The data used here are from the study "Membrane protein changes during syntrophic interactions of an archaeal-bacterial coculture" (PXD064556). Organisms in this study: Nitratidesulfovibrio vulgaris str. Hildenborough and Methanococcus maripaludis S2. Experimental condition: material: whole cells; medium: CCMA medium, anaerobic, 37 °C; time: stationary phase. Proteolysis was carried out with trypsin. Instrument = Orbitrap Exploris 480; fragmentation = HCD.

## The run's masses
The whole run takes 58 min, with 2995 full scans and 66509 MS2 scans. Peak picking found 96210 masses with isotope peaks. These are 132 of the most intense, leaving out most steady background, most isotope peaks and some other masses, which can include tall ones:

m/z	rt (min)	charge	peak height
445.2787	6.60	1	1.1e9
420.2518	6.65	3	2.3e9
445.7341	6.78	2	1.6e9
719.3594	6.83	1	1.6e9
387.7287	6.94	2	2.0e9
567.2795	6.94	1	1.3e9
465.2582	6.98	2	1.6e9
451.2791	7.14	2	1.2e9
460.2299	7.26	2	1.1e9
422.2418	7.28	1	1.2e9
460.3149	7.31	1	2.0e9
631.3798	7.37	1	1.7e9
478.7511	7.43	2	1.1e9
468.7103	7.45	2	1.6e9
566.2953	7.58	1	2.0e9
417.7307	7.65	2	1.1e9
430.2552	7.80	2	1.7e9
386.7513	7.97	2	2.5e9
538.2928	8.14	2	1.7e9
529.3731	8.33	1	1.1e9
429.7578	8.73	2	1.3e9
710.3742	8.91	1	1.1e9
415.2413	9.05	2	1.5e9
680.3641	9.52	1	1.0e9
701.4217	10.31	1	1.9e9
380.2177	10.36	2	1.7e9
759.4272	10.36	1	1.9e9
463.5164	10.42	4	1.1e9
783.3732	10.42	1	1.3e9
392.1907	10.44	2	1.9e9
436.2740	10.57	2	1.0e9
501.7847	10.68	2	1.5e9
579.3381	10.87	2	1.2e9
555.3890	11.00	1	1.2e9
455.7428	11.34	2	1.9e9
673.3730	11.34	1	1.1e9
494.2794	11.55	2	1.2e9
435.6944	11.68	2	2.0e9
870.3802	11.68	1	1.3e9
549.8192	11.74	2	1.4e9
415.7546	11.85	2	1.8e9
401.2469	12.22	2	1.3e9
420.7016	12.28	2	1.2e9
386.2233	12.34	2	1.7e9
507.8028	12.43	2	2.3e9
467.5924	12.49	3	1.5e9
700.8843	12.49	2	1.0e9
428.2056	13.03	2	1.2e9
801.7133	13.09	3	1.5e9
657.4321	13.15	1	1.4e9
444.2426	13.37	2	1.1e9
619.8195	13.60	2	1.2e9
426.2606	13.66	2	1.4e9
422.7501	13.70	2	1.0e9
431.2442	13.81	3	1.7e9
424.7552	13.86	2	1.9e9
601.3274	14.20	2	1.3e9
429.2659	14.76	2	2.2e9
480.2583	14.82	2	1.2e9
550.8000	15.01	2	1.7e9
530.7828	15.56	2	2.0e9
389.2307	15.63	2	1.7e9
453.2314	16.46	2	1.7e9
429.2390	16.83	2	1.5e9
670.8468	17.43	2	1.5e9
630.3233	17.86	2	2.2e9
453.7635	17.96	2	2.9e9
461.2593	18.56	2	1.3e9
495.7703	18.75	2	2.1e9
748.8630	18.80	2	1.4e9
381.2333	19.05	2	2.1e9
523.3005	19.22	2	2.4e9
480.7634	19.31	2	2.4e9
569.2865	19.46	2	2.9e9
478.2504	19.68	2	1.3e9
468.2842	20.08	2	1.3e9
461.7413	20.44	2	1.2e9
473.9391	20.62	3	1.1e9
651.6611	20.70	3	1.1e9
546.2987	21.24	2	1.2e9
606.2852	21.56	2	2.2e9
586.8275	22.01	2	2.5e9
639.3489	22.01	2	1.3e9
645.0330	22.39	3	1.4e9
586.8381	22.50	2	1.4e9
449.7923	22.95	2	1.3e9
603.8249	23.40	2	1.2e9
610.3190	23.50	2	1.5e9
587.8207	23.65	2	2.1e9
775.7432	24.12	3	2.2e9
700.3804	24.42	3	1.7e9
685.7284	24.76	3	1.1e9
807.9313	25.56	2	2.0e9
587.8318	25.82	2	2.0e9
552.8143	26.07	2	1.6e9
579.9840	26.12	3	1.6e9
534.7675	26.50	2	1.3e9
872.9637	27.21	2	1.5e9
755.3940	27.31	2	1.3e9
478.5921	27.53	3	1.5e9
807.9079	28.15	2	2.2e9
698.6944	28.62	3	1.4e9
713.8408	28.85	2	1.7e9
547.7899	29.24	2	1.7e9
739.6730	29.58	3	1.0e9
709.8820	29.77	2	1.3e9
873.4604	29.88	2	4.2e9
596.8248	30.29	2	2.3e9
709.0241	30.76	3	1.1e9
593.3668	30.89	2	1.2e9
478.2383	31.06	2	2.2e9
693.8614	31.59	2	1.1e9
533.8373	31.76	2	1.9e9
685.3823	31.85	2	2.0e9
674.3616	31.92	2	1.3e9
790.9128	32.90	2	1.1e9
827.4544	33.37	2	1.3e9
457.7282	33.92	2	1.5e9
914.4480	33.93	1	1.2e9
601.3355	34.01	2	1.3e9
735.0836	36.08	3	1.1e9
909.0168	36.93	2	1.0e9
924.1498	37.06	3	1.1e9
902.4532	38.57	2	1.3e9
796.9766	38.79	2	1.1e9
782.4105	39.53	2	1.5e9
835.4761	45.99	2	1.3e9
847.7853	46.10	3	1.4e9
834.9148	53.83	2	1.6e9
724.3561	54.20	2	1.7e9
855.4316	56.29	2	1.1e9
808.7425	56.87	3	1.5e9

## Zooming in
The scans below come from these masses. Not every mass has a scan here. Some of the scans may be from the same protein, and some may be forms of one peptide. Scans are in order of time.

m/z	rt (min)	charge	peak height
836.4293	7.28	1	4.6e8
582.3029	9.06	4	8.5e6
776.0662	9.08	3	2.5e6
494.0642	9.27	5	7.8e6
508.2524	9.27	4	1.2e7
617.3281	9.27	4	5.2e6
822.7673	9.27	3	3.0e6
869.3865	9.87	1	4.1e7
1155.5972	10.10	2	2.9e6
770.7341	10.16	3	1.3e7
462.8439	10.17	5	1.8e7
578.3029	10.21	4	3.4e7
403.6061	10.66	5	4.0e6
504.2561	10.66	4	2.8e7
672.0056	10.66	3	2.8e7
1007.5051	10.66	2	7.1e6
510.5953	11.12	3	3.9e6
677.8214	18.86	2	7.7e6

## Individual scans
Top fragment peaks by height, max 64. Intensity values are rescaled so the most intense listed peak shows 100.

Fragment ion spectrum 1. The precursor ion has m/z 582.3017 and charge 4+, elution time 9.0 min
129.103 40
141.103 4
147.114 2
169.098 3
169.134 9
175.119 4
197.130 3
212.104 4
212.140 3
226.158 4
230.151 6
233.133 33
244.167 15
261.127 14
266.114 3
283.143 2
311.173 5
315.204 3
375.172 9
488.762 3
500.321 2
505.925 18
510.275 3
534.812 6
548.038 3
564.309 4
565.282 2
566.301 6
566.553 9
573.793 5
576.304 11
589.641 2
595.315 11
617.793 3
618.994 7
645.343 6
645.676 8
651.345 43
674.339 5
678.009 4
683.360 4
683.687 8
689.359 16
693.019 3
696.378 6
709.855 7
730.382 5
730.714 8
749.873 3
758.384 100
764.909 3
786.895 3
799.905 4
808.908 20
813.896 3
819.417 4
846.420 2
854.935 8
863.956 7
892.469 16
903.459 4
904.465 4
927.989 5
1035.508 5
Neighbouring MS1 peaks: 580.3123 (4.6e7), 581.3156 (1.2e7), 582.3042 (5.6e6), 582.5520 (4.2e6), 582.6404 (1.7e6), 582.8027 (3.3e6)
Likeliest peptide: M(+15.99)INPAGPTHGHEIRPSDGKAPK (almost certain)
Source protein: H(2)/formate:CoB-CoM heterodisulfide,ferredoxin reductase subunit A (hdrA, Q6LWL2, Methanococcus maripaludis)
Explained peaks:
129.103 40 y1-H2O
141.103 4 unknown
147.114 2 y1
169.098 3 unknown
169.134 9 unknown
175.119 4 unknown
197.130 3 b2-CH4SO
212.104 4 unknown
212.140 3 unknown
226.158 4 y2-H2O
230.151 6 unknown
233.133 33 a2
244.167 15 y2
261.127 14 b2
266.114 3 unknown
283.143 2 internal-NPA
311.173 5 b3-CH4SO
315.204 3 y3
375.172 9 b3
488.762 3 y19 4+
500.321 2 y5
505.925 18 unknown
510.275 3 y14 3+
534.812 6 y10 2+
548.038 3 unknown
564.309 4 unknown
565.282 2 unknown
566.301 6 precursor-CH4SO 4+
566.553 9 precursor-CH4SO 4+ 13C
573.793 5 unknown
576.304 11 y16 3+
589.641 2 unknown
595.315 11 y17 3+
617.793 3 unknown
618.994 7 y18 3+
645.343 6 unknown
645.676 8 unknown
651.345 43 y19 3+
674.339 5 unknown
678.009 4 unknown
683.360 4 unknown
683.687 8 unknown
689.359 16 y20 3+
693.019 3 unknown
696.378 6 y13 2+
709.855 7 unknown
730.382 5 unknown
730.714 8 unknown
749.873 3 unknown
758.384 100 unknown
764.909 3 y14 2+
786.895 3 unknown
799.905 4 unknown
808.908 20 unknown
813.896 3 unknown
819.417 4 unknown
846.420 2 unknown
854.935 8 unknown
863.956 7 y16 2+
892.469 16 y17 2+
903.459 4 unknown
904.465 4 unknown
927.989 5 y18 2+
1035.508 5 unknown

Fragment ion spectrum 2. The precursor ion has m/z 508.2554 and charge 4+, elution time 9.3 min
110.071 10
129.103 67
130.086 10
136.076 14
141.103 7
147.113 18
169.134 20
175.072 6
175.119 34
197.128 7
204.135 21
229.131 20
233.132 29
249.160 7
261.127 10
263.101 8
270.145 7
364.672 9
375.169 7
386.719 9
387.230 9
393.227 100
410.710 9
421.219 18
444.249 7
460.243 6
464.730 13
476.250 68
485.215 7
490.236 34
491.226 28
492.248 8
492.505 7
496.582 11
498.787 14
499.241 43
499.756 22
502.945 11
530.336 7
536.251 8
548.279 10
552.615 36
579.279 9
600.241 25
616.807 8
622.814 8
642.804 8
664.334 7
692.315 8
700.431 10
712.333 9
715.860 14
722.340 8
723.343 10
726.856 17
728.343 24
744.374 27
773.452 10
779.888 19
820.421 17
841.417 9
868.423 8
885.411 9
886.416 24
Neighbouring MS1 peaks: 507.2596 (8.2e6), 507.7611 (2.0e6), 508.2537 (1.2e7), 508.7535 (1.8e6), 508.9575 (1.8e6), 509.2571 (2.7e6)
Against scan 1, the neutral mass is about 296.19 Da lighter. Recurring here: scan 1's b2, b3 and y1. Shifted by that mass, divided by the ion's charge: scan 1's y5 to 204.135 (y2 here), y10 2+ to 386.719 (y7 2+ here), y13 2+ to 548.279 (y10 2+ here), y14 2+ to 616.807 (y11 2+ here), y16 2+ to 715.860 (y13 2+ here).
Likeliest peptide: M(+15.99)INPAGPTHGHEIRPSDGK (almost certain)
Source protein: H(2)/formate:CoB-CoM heterodisulfide,ferredoxin reductase subunit A (hdrA, Q6LWL2, Methanococcus maripaludis)
Explained peaks:
110.071 10 Imm-H
129.103 67 y1-H2O
130.086 10 y1-NH3
136.076 14 unknown
141.103 7 unknown
147.113 18 y1
169.134 20 unknown
175.072 6 unknown
175.119 34 unknown
197.128 7 b2-CH4SO
204.135 21 y2
229.131 20 unknown
233.132 29 a2
249.160 7 unknown
261.127 10 b2
263.101 8 unknown
270.145 7 unknown
364.672 9 unknown
375.169 7 b3
386.719 9 y7 2+
387.230 9 unknown
393.227 100 unknown
410.710 9 unknown
421.219 18 unknown
444.249 7 unknown
460.243 6 unknown
464.730 13 unknown
476.250 68 unknown
485.215 7 unknown
490.236 34 unknown
491.226 28 unknown
492.248 8 unknown
492.505 7 unknown
496.582 11 y14 3+
498.787 14 unknown
499.241 43 unknown
499.756 22 unknown
502.945 11 unknown
530.336 7 unknown
536.251 8 unknown
548.279 10 y10 2+
552.615 36 y16 3+
579.279 9 unknown
600.241 25 unknown
616.807 8 y11 2+
622.814 8 unknown
642.804 8 unknown
664.334 7 unknown
692.315 8 unknown
700.431 10 unknown
712.333 9 unknown
715.860 14 y13 2+
722.340 8 unknown
723.343 10 unknown
726.856 17 unknown
728.343 24 unknown
744.374 27 y14 2+
773.452 10 unknown
779.888 19 y15 2+
820.421 17 unknown
841.417 9 unknown
868.423 8 unknown
885.411 9 unknown
886.416 24 unknown

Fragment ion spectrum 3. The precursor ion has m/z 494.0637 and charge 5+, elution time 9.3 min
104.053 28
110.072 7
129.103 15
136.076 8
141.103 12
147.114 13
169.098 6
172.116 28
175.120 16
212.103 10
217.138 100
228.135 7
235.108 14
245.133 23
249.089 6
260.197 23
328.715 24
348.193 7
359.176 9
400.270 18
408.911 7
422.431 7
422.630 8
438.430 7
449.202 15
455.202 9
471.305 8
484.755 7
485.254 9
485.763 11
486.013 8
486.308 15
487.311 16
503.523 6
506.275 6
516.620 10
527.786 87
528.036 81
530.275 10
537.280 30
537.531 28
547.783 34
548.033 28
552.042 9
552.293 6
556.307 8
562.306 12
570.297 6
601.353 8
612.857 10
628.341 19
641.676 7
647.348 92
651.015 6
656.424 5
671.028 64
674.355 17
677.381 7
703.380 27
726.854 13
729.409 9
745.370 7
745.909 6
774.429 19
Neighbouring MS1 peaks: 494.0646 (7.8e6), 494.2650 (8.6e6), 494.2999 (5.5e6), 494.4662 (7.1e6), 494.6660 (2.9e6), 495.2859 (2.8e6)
Likeliest peptide: MINPAGPTHGHEIRPSDGKAPKR (almost certain)
Source protein: H(2)/formate:CoB-CoM heterodisulfide,ferredoxin reductase subunit A (hdrA, Q6LWL2, Methanococcus maripaludis)
Explained peaks:
104.053 28 Imm-M
110.072 7 Imm-H
129.103 15 unknown
136.076 8 unknown
141.103 12 internal-PA-CO
147.114 13 unknown
169.098 6 internal-PA
172.116 28 unknown
175.120 16 y1
212.103 10 internal-NP
217.138 100 a2
228.135 7 internal-IN
235.108 14 unknown
245.133 23 b2
249.089 6 unknown
260.197 23 unknown
328.715 24 y6 2+
348.193 7 unknown
359.176 9 b3
400.270 18 y3
408.911 7 y11 3+
422.431 7 y20 5+
422.630 8 y20 5+ 13C
438.430 7 unknown
449.202 15 unknown
455.202 9 unknown
471.305 8 y4
484.755 7 unknown
485.254 9 unknown
485.763 11 unknown
486.013 8 unknown
486.308 15 unknown
487.311 16 unknown
503.523 6 unknown
506.275 6 unknown
516.620 10 y14 3+
527.786 87 unknown
528.036 81 unknown
530.275 10 unknown
537.280 30 unknown
537.531 28 unknown
547.783 34 unknown
548.033 28 unknown
552.042 9 unknown
552.293 6 unknown
556.307 8 unknown
562.306 12 y15 3+
570.297 6 unknown
601.353 8 unknown
612.857 10 y11 2+
628.341 19 y17 3+
641.676 7 unknown
647.348 92 y18 3+
651.015 6 unknown
656.424 5 y6
671.028 64 y19 3+
674.355 17 unknown
677.381 7 y12 2+
703.380 27 y20 3+
726.854 13 unknown
729.409 9 unknown
745.370 7 unknown
745.909 6 y13 2+
774.429 19 y14 2+

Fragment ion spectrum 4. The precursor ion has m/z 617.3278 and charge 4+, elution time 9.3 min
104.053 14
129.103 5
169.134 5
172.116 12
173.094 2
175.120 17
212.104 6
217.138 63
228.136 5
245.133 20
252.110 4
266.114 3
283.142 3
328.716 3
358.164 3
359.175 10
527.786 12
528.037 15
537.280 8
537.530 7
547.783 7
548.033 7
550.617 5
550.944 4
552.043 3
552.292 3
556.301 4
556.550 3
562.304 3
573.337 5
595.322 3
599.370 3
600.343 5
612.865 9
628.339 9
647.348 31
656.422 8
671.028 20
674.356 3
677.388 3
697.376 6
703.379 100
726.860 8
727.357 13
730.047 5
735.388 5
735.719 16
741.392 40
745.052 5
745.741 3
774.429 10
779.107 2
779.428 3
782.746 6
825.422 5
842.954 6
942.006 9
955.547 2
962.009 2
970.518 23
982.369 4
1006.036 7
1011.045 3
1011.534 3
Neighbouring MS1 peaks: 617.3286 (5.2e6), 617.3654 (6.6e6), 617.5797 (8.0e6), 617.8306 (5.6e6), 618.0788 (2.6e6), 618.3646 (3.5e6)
Same neutral mass as scan 3, in a different charge state and at about the same time. Shared peaks include that scan's y11 2+, y12 2+, y14 2+, y15 3+, y17 3+, y18 3+, y19 3+ and y20 3+.
Likeliest peptide: MINPAGPTHGHEIRPSDGKAPKR (almost certain)
Source protein: H(2)/formate:CoB-CoM heterodisulfide,ferredoxin reductase subunit A (hdrA, Q6LWL2, Methanococcus maripaludis)
Explained peaks:
104.053 14 Imm-M
129.103 5 unknown
169.134 5 unknown
172.116 12 unknown
173.094 2 unknown
175.120 17 y1
212.104 6 internal-NP
217.138 63 a2
228.136 5 internal-IN
245.133 20 b2
252.110 4 unknown
266.114 3 unknown
283.142 3 internal-NPA
328.716 3 y6 2+
358.164 3 unknown
359.175 10 b3
527.786 12 y20 4+
528.037 15 y20 4+ 13C
537.280 8 unknown
537.530 7 unknown
547.783 7 unknown
548.033 7 unknown
550.617 5 unknown
550.944 4 unknown
552.043 3 unknown
552.292 3 unknown
556.301 4 unknown
556.550 3 unknown
562.304 3 y15 3+
573.337 5 unknown
595.322 3 unknown
599.370 3 unknown
600.343 5 unknown
612.865 9 y11 2+
628.339 9 y17 3+
647.348 31 y18 3+
656.422 8 y6
671.028 20 y19 3+
674.356 3 unknown
677.388 3 y12 2+
697.376 6 unknown
703.379 100 y20 3+
726.860 8 unknown
727.357 13 unknown
730.047 5 unknown
735.388 5 unknown
735.719 16 unknown
741.392 40 y21 3+
745.052 5 unknown
745.741 3 unknown
774.429 10 y14 2+
779.107 2 unknown
779.428 3 unknown
782.746 6 unknown
825.422 5 unknown
842.954 6 y15 2+
942.006 9 y17 2+
955.547 2 unknown
962.009 2 y18-NH3 2+
970.518 23 y18 2+
982.369 4 unknown
1006.036 7 y19 2+
1011.045 3 unknown
1011.534 3 unknown

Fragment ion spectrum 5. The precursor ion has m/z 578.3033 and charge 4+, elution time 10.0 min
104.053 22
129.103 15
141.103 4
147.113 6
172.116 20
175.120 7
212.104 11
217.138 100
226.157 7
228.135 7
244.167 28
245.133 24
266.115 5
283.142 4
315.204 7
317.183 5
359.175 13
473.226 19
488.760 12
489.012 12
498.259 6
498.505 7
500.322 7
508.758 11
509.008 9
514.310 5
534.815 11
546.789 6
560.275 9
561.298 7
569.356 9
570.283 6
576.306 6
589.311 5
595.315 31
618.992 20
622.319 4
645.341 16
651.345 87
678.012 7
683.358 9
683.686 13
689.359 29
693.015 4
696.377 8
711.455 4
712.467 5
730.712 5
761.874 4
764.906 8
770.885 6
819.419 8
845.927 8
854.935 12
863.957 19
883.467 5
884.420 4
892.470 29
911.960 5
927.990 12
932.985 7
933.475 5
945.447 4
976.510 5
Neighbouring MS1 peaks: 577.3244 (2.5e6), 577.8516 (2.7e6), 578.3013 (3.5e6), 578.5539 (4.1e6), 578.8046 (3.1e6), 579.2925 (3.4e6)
Compared with scan 1, this peptide measures about 15.99 Da lighter. Recurring here: that scan's y16 3+, y17 2+, y17 3+, y18 2+, y18 3+, y19 3+, y19 4+ and y20 3+. Shifted by that mass: that scan's b2 to 245.133, b3 to 359.175.
Likeliest peptide: MINPAGPTHGHEIRPSDGKAPK (almost certain)
Source protein: H(2)/formate:CoB-CoM heterodisulfide,ferredoxin reductase subunit A (hdrA, Q6LWL2, Methanococcus maripaludis)
Explained peaks:
104.053 22 Imm-M
129.103 15 y1-H2O
141.103 4 unknown
147.113 6 y1
172.116 20 unknown
175.120 7 unknown
212.104 11 internal-NP
217.138 100 a2
226.157 7 y2-H2O
228.135 7 internal-IN
244.167 28 y2
245.133 24 b2
266.115 5 unknown
283.142 4 internal-NPA
315.204 7 y3
317.183 5 unknown
359.175 13 b3
473.226 19 unknown
488.760 12 y19 4+
489.012 12 y19 4+ 13C
498.259 6 unknown
498.505 7 unknown
500.322 7 y5
508.758 11 unknown
509.008 9 unknown
514.310 5 unknown
534.815 11 y10 2+
546.789 6 unknown
560.275 9 unknown
561.298 7 unknown
569.356 9 unknown
570.283 6 unknown
576.306 6 y16 3+
589.311 5 unknown
595.315 31 y17 3+
618.992 20 y18 3+
622.319 4 unknown
645.341 16 unknown
651.345 87 y19 3+
678.012 7 unknown
683.358 9 unknown
683.686 13 unknown
689.359 29 y20 3+
693.015 4 unknown
696.377 8 y13 2+
711.455 4 unknown
712.467 5 unknown
730.712 5 unknown
761.874 4 unknown
764.906 8 y14 2+
770.885 6 unknown
819.419 8 unknown
845.927 8 unknown
854.935 12 unknown
863.957 19 y16 2+
883.467 5 y17-H2O 2+
884.420 4 unknown
892.470 29 y17 2+
911.960 5 unknown
927.990 12 y18 2+
932.985 7 unknown
933.475 5 unknown
945.447 4 unknown
976.510 5 y19 2+

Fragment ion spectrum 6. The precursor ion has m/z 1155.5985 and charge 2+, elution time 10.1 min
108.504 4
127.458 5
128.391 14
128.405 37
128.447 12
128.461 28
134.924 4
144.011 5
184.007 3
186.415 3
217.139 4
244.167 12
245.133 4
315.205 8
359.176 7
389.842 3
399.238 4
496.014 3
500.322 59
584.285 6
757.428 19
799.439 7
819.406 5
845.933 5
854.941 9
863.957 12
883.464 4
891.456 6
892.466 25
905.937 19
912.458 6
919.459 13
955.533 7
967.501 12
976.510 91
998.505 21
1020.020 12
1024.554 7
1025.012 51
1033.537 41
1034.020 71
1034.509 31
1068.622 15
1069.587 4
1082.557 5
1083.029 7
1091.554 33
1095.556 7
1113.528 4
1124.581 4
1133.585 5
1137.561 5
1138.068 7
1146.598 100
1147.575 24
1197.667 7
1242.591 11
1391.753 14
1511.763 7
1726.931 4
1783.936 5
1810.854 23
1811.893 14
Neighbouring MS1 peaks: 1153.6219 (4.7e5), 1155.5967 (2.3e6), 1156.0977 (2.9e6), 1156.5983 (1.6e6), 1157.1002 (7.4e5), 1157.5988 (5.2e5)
Same neutral mass as scan 5, in a different charge state and at about the same time. Recurring here: scan 5's b2, b3, y2, y3, y5, y16 2+, y17 2+ and y19 2+.
Likeliest peptide: MINPAGPTHGHEIRPSDGKAPK (almost certain)
Source protein: H(2)/formate:CoB-CoM heterodisulfide,ferredoxin reductase subunit A (hdrA, Q6LWL2, Methanococcus maripaludis)
Explained peaks:
108.504 4 unknown
127.458 5 unknown
128.391 14 unknown
128.405 37 unknown
128.447 12 unknown
128.461 28 unknown
134.924 4 unknown
144.011 5 unknown
184.007 3 unknown
186.415 3 unknown
217.139 4 a2
244.167 12 y2
245.133 4 b2
315.205 8 y3
359.176 7 b3
389.842 3 unknown
399.238 4 internal-EIR
496.014 3 unknown
500.322 59 y5
584.285 6 b6
757.428 19 unknown
799.439 7 y8
819.406 5 unknown
845.933 5 unknown
854.941 9 y16-H2O 2+
863.957 12 y16 2+
883.464 4 y17-H2O 2+
891.456 6 a9
892.466 25 y17 2+
905.937 19 b17 2+
912.458 6 unknown
919.459 13 b9
955.533 7 y9
967.501 12 y19-H2O 2+
976.510 91 y19 2+
998.505 21 b19 2+
1020.020 12 unknown
1024.554 7 unknown
1025.012 51 b20-H2O 2+
1033.537 41 y20 2+
1034.020 71 b20 2+
1034.509 31 unknown
1068.622 15 y10
1069.587 4 unknown
1082.557 5 b21 2+
1083.029 7 unknown
1091.554 33 unknown
1095.556 7 unknown
1113.528 4 b11
1124.581 4 unknown
1133.585 5 unknown
1137.561 5 unknown
1138.068 7 unknown
1146.598 100 precursor-H2O 2+
1147.575 24 unknown
1197.667 7 y11
1242.591 11 b12
1391.753 14 y13
1511.763 7 b14
1726.931 4 y16
1783.936 5 y17
1810.854 23 b17
1811.893 14 unknown

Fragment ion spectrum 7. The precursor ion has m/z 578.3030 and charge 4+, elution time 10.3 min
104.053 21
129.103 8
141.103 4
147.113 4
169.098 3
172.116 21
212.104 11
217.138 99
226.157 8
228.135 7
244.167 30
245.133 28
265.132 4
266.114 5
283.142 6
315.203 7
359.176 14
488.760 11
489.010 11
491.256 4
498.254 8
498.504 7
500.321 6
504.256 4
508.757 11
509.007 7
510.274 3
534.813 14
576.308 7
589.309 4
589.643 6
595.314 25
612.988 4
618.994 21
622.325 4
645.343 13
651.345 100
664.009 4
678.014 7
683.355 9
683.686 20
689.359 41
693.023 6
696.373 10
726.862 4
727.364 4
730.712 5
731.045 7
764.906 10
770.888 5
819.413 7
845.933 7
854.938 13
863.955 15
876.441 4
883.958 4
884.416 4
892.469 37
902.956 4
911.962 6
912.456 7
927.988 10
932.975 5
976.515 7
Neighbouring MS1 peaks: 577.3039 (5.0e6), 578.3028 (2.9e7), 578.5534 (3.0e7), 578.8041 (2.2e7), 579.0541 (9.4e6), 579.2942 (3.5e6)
Same neutral mass as scan 6, in a different charge state and at about the same time. Shared peaks include that scan's b2, b3, y2, y3, y5, y16 2+, y17 2+ and y19 2+.
Likeliest peptide: MINPAGPTHGHEIRPSDGKAPK (almost certain)
Source protein: H(2)/formate:CoB-CoM heterodisulfide,ferredoxin reductase subunit A (hdrA, Q6LWL2, Methanococcus maripaludis)
Explained peaks:
104.053 21 Imm-M
129.103 8 y1-H2O
141.103 4 internal-PA-CO
147.113 4 y1
169.098 3 internal-PA
172.116 21 unknown
212.104 11 internal-NP
217.138 99 a2
226.157 8 y2-H2O
228.135 7 internal-IN
244.167 30 y2
245.133 28 b2
265.132 4 unknown
266.114 5 unknown
283.142 6 internal-NPA
315.203 7 y3
359.176 14 b3
488.760 11 y19 4+
489.010 11 y19 4+ 13C
491.256 4 unknown
498.254 8 unknown
498.504 7 unknown
500.321 6 y5
504.256 4 unknown
508.757 11 unknown
509.007 7 unknown
510.274 3 y14 3+
534.813 14 y10 2+
576.308 7 y16 3+
589.309 4 unknown
589.643 6 unknown
595.314 25 y17 3+
612.988 4 unknown
618.994 21 y18 3+
622.325 4 unknown
645.343 13 unknown
651.345 100 y19 3+
664.009 4 unknown
678.014 7 unknown
683.355 9 unknown
683.686 20 unknown
689.359 41 y20 3+
693.023 6 unknown
696.373 10 y13 2+
726.862 4 unknown
727.364 4 unknown
730.712 5 unknown
731.045 7 unknown
764.906 10 y14 2+
770.888 5 unknown
819.413 7 unknown
845.933 7 unknown
854.938 13 unknown
863.955 15 y16 2+
876.441 4 unknown
883.958 4 y17-NH3 2+
884.416 4 unknown
892.469 37 y17 2+
902.956 4 unknown
911.962 6 unknown
912.456 7 unknown
927.988 10 y18 2+
932.975 5 unknown
976.515 7 y19 2+

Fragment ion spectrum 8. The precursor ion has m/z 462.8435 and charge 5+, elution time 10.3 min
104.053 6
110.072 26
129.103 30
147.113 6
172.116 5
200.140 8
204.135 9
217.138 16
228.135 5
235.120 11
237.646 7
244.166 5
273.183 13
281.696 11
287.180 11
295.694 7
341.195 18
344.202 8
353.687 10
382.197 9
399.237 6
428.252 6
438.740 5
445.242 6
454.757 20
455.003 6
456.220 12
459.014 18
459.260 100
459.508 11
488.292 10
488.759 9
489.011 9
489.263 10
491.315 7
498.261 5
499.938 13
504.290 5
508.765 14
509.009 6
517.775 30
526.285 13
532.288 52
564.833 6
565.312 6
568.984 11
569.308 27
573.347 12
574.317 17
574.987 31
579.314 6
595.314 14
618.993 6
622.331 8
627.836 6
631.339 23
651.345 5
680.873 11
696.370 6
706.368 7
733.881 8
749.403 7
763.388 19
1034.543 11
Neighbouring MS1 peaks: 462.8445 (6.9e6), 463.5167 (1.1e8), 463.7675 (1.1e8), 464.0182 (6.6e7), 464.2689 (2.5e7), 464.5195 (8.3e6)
Same neutral mass as scan 7, in a different charge state and at about the same time. Recurring here: scan 7's y1, y2, y13 2+, y17 3+, y18 3+ and y19 3+.
Likeliest peptide: MINPAGPTHGHEIRPSDGKAPK (highly likely)
Source protein: H(2)/formate:CoB-CoM heterodisulfide,ferredoxin reductase subunit A (hdrA, Q6LWL2, Methanococcus maripaludis)
Explained peaks:
104.053 6 Imm-M
110.072 26 Imm-H
129.103 30 y1-H2O
147.113 6 y1
172.116 5 unknown
200.140 8 unknown
204.135 9 unknown
217.138 16 a2
228.135 5 unknown
235.120 11 unknown
237.646 7 unknown
244.166 5 y2
273.183 13 unknown
281.696 11 unknown
287.180 11 unknown
295.694 7 unknown
341.195 18 unknown
344.202 8 unknown
353.687 10 unknown
382.197 9 unknown
399.237 6 unknown
428.252 6 unknown
438.740 5 unknown
445.242 6 unknown
454.757 20 unknown
455.003 6 unknown
456.220 12 unknown
459.014 18 unknown
459.260 100 unknown
459.508 11 unknown
488.292 10 unknown
488.759 9 unknown
489.011 9 unknown
489.263 10 unknown
491.315 7 unknown
498.261 5 unknown
499.938 13 unknown
504.290 5 unknown
508.765 14 unknown
509.009 6 unknown
517.775 30 unknown
526.285 13 unknown
532.288 52 unknown
564.833 6 unknown
565.312 6 unknown
568.984 11 unknown
569.308 27 unknown
573.347 12 unknown
574.317 17 unknown
574.987 31 unknown
579.314 6 unknown
595.314 14 y17 3+
618.993 6 y18 3+
622.331 8 unknown
627.836 6 unknown
631.339 23 unknown
651.345 5 y19 3+
680.873 11 unknown
696.370 6 y13 2+
706.368 7 unknown
733.881 8 unknown
749.403 7 unknown
763.388 19 unknown
1034.543 11 unknown
Probably co-isolated: KKPHVNIGTIGHIDHGK/4 at m/z 463.52, with y2 204.135, y3 341.195, y4 456.220, y5 569.308, y6 706.368, y7 763.388, y10 1034.543

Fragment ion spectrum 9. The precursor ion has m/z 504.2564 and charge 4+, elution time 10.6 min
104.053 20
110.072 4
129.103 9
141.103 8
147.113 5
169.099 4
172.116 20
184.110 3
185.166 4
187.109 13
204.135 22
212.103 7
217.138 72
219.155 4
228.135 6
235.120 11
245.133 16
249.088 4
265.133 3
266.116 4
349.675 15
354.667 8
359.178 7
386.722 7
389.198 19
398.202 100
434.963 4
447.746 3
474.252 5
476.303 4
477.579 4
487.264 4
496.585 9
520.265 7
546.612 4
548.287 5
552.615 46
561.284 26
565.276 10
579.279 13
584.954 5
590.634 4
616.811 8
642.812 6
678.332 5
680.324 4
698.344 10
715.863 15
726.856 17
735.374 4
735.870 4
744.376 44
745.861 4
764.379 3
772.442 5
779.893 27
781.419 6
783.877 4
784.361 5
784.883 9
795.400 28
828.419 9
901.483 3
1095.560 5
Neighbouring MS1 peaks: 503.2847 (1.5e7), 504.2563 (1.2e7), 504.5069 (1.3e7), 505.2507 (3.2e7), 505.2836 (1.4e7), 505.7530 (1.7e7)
Against scan 2, the neutral mass is about 16.00 Da lighter. The peaks in common include scan 2's y7 2+, y10 2+, y11 2+, y13 2+, y14 2+, y14 3+, y15 2+ and y16 3+. Shifted by that mass: that scan's b2 to 245.133, b3 to 359.178.
Likeliest peptide: MINPAGPTHGHEIRPSDGK (almost certain)
Source protein: H(2)/formate:CoB-CoM heterodisulfide,ferredoxin reductase subunit A (hdrA, Q6LWL2, Methanococcus maripaludis)
Explained peaks:
104.053 20 Imm-M
110.072 4 Imm-H
129.103 9 y1-H2O
141.103 8 internal-PA-CO
147.113 5 y1
169.099 4 internal-PA
172.116 20 unknown
184.110 3 internal-NP-CO
185.166 4 unknown
187.109 13 y2-NH3
204.135 22 y2
212.103 7 internal-NP
217.138 72 a2
219.155 4 unknown
228.135 6 internal-IN
235.120 11 unknown
245.133 16 b2
249.088 4 unknown
265.133 3 unknown
266.116 4 unknown
349.675 15 unknown
354.667 8 unknown
359.178 7 b3
386.722 7 y7 2+
389.198 19 unknown
398.202 100 unknown
434.963 4 unknown
447.746 3 unknown
474.252 5 unknown
476.303 4 unknown
477.579 4 y13 3+
487.264 4 unknown
496.585 9 y14 3+
520.265 7 y15 3+
546.612 4 unknown
548.287 5 y10 2+
552.615 46 y16 3+
561.284 26 unknown
565.276 10 unknown
579.279 13 unknown
584.954 5 unknown
590.634 4 y17 3+
616.811 8 y11 2+
642.812 6 unknown
678.332 5 b13 2+
680.324 4 unknown
698.344 10 unknown
715.863 15 y13 2+
726.856 17 unknown
735.374 4 y14-H2O 2+
735.870 4 y14-NH3 2+
744.376 44 y14 2+
745.861 4 unknown
764.379 3 b8-H2O
772.442 5 y7
779.893 27 y15 2+
781.419 6 unknown
783.877 4 unknown
784.361 5 unknown
784.883 9 unknown
795.400 28 unknown
828.419 9 y16 2+
901.483 3 y8
1095.560 5 y10
Probably co-isolated: DVPHSMAPR/2 at m/z 505.25, with y4 474.252, y5 561.284, y6 698.344, y7 795.400

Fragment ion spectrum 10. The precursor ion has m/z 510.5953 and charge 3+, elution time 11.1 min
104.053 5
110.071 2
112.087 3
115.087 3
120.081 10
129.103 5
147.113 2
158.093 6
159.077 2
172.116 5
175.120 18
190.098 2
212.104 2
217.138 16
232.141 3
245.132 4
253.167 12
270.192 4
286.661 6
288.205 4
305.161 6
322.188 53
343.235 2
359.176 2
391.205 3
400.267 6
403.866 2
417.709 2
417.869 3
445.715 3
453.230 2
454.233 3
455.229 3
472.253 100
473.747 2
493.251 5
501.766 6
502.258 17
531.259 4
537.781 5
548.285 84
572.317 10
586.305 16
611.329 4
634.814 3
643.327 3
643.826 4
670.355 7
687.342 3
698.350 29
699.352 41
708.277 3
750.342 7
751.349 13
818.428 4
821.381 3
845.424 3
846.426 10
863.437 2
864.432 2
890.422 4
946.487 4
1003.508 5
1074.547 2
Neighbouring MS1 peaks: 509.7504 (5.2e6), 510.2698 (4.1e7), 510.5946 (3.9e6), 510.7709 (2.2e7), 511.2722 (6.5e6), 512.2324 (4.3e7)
Relative to scan 9, the neutral mass is about 484.23 Da lighter. The peaks in common include that scan's b2 and b3. Moved by the same mass, divided by the ion's charge: that scan's y7 to 288.205 (y2 here), y10 to 611.329 (y5 here), y13 2+ to 473.747 (y8 2+ here), y14 2+ to 502.258 (y9 2+ here), y15 2+ to 537.781 (y10 2+ here).
Likeliest peptide: MINPAGPTHGHEIR (almost certain)
Source protein: H(2)/formate:CoB-CoM heterodisulfide,ferredoxin reductase subunit A (hdrA, Q6LWL2, Methanococcus maripaludis)
Explained peaks:
104.053 5 Imm-M
110.071 2 Imm-H
112.087 3 Imm-R-NH3
115.087 3 unknown
120.081 10 unknown
129.103 5 unknown
147.113 2 unknown
158.093 6 y1-NH3
159.077 2 unknown
172.116 5 unknown
175.120 18 y1
190.098 2 unknown
212.104 2 unknown
217.138 16 a2
232.141 3 unknown
245.132 4 b2
253.167 12 unknown
270.192 4 y2-H2O
286.661 6 unknown
288.205 4 y2
305.161 6 unknown
322.188 53 unknown
343.235 2 unknown
359.176 2 b3
391.205 3 y11 3+
400.267 6 unknown
403.866 2 unknown
417.709 2 unknown
417.869 3 unknown
445.715 3 unknown
453.230 2 unknown
454.233 3 unknown
455.229 3 unknown
472.253 100 unknown
473.747 2 y8 2+
493.251 5 y9-H2O 2+
501.766 6 unknown
502.258 17 y9 2+
531.259 4 unknown
537.781 5 y10 2+
548.285 84 unknown
572.317 10 unknown
586.305 16 y11 2+
611.329 4 y5
634.814 3 y12-NH3 2+
643.327 3 y12 2+
643.826 4 y12 2+ 13C
670.355 7 unknown
687.342 3 unknown
698.350 29 unknown
699.352 41 unknown
708.277 3 unknown
750.342 7 unknown
751.349 13 unknown
818.428 4 unknown
821.381 3 unknown
845.424 3 unknown
846.426 10 unknown
863.437 2 unknown
864.432 2 unknown
890.422 4 unknown
946.487 4 y8
1003.508 5 y9
1074.547 2 y10

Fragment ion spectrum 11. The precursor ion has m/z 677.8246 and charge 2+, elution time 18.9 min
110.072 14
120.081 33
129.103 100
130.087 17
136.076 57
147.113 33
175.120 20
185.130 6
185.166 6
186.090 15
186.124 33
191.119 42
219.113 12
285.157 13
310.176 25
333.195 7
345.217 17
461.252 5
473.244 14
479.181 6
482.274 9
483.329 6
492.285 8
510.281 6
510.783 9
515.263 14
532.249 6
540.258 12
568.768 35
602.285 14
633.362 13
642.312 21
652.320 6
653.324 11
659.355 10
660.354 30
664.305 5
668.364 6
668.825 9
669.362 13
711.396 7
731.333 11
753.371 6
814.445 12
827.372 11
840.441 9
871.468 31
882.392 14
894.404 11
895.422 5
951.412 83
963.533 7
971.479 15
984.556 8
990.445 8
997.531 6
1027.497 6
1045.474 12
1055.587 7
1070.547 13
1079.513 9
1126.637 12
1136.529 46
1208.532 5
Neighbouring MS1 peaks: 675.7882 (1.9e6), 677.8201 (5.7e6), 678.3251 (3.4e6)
Likeliest peptide: AFGKGYEEYYK (almost certain)
Source protein: H(2)/formate:CoB-CoM heterodisulfide,ferredoxin reductase subunit A (hdrA, Q6LWL2, Methanococcus maripaludis)
Explained peaks:
110.072 14 unknown
120.081 33 Imm-F
129.103 100 y1-H2O
130.087 17 y1-NH3
136.076 57 Imm-Y
147.113 33 y1
175.120 20 unknown
185.130 6 unknown
185.166 6 unknown
186.090 15 unknown
186.124 33 internal-GK
191.119 42 a2
219.113 12 b2
285.157 13 unknown
310.176 25 y2
333.195 7 internal-FGK
345.217 17 unknown
461.252 5 b5
473.244 14 y3
479.181 6 internal-GYEE
482.274 9 unknown
483.329 6 unknown
492.285 8 unknown
510.281 6 unknown
510.783 9 unknown
515.263 14 unknown
532.249 6 unknown
540.258 12 y8 2+
568.768 35 y9 2+
602.285 14 y4
633.362 13 unknown
642.312 21 y10 2+
652.320 6 unknown
653.324 11 unknown
659.355 10 unknown
660.354 30 unknown
664.305 5 unknown
668.364 6 unknown
668.825 9 precursor-H2O 2+
669.362 13 unknown
711.396 7 unknown
731.333 11 y5
753.371 6 b7
814.445 12 unknown
827.372 11 unknown
840.441 9 unknown
871.468 31 unknown
882.392 14 b8
894.404 11 y6
895.422 5 unknown
951.412 83 y7
963.533 7 unknown
971.479 15 unknown
984.556 8 unknown
990.445 8 unknown
997.531 6 unknown
1027.497 6 unknown
1045.474 12 b9
1055.587 7 unknown
1070.547 13 unknown
1079.513 9 y8
1126.637 12 unknown
1136.529 46 y9
1208.532 5 b10
Probably co-isolated: KVAAIGPATADALR/2 at m/z 677.40, with y1 175.120, b5 483.329, y8 814.445, y9 871.468, y10 984.556, y11 1055.587

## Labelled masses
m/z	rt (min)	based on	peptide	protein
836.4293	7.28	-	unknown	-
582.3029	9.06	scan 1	M(+15.99)INPAGPTHGHEIRPSDGKAPK	hdrA
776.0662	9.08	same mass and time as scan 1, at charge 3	M(+15.99)INPAGPTHGHEIRPSDGKAPK	hdrA
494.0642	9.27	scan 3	MINPAGPTHGHEIRPSDGKAPKR	hdrA
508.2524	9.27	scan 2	M(+15.99)INPAGPTHGHEIRPSDGK	hdrA
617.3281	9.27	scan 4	MINPAGPTHGHEIRPSDGKAPKR	hdrA
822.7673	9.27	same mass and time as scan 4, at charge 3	MINPAGPTHGHEIRPSDGKAPKR	hdrA
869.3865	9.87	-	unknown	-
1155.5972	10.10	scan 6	MINPAGPTHGHEIRPSDGKAPK	hdrA
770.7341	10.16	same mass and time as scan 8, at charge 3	MINPAGPTHGHEIRPSDGKAPK	hdrA
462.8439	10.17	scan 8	MINPAGPTHGHEIRPSDGKAPK	hdrA
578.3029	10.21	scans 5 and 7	MINPAGPTHGHEIRPSDGKAPK	hdrA
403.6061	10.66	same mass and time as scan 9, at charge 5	MINPAGPTHGHEIRPSDGK	hdrA
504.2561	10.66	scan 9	MINPAGPTHGHEIRPSDGK	hdrA
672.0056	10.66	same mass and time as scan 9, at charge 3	MINPAGPTHGHEIRPSDGK	hdrA
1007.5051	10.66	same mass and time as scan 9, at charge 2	MINPAGPTHGHEIRPSDGK	hdrA
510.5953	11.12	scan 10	MINPAGPTHGHEIR	hdrA
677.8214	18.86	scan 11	AFGKGYEEYYK	hdrA

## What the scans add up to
- Scans 1, 2, 3, 4, 5, 6, 7, 8, 9, 10 and 11: 5 peptides of H(2)/formate:CoB-CoM heterodisulfide,ferredoxin reductase subunit A (hdrA, Q6LWL2, Methanococcus maripaludis). These scans cover residues 358-380 and 432-442 of its 658 residues.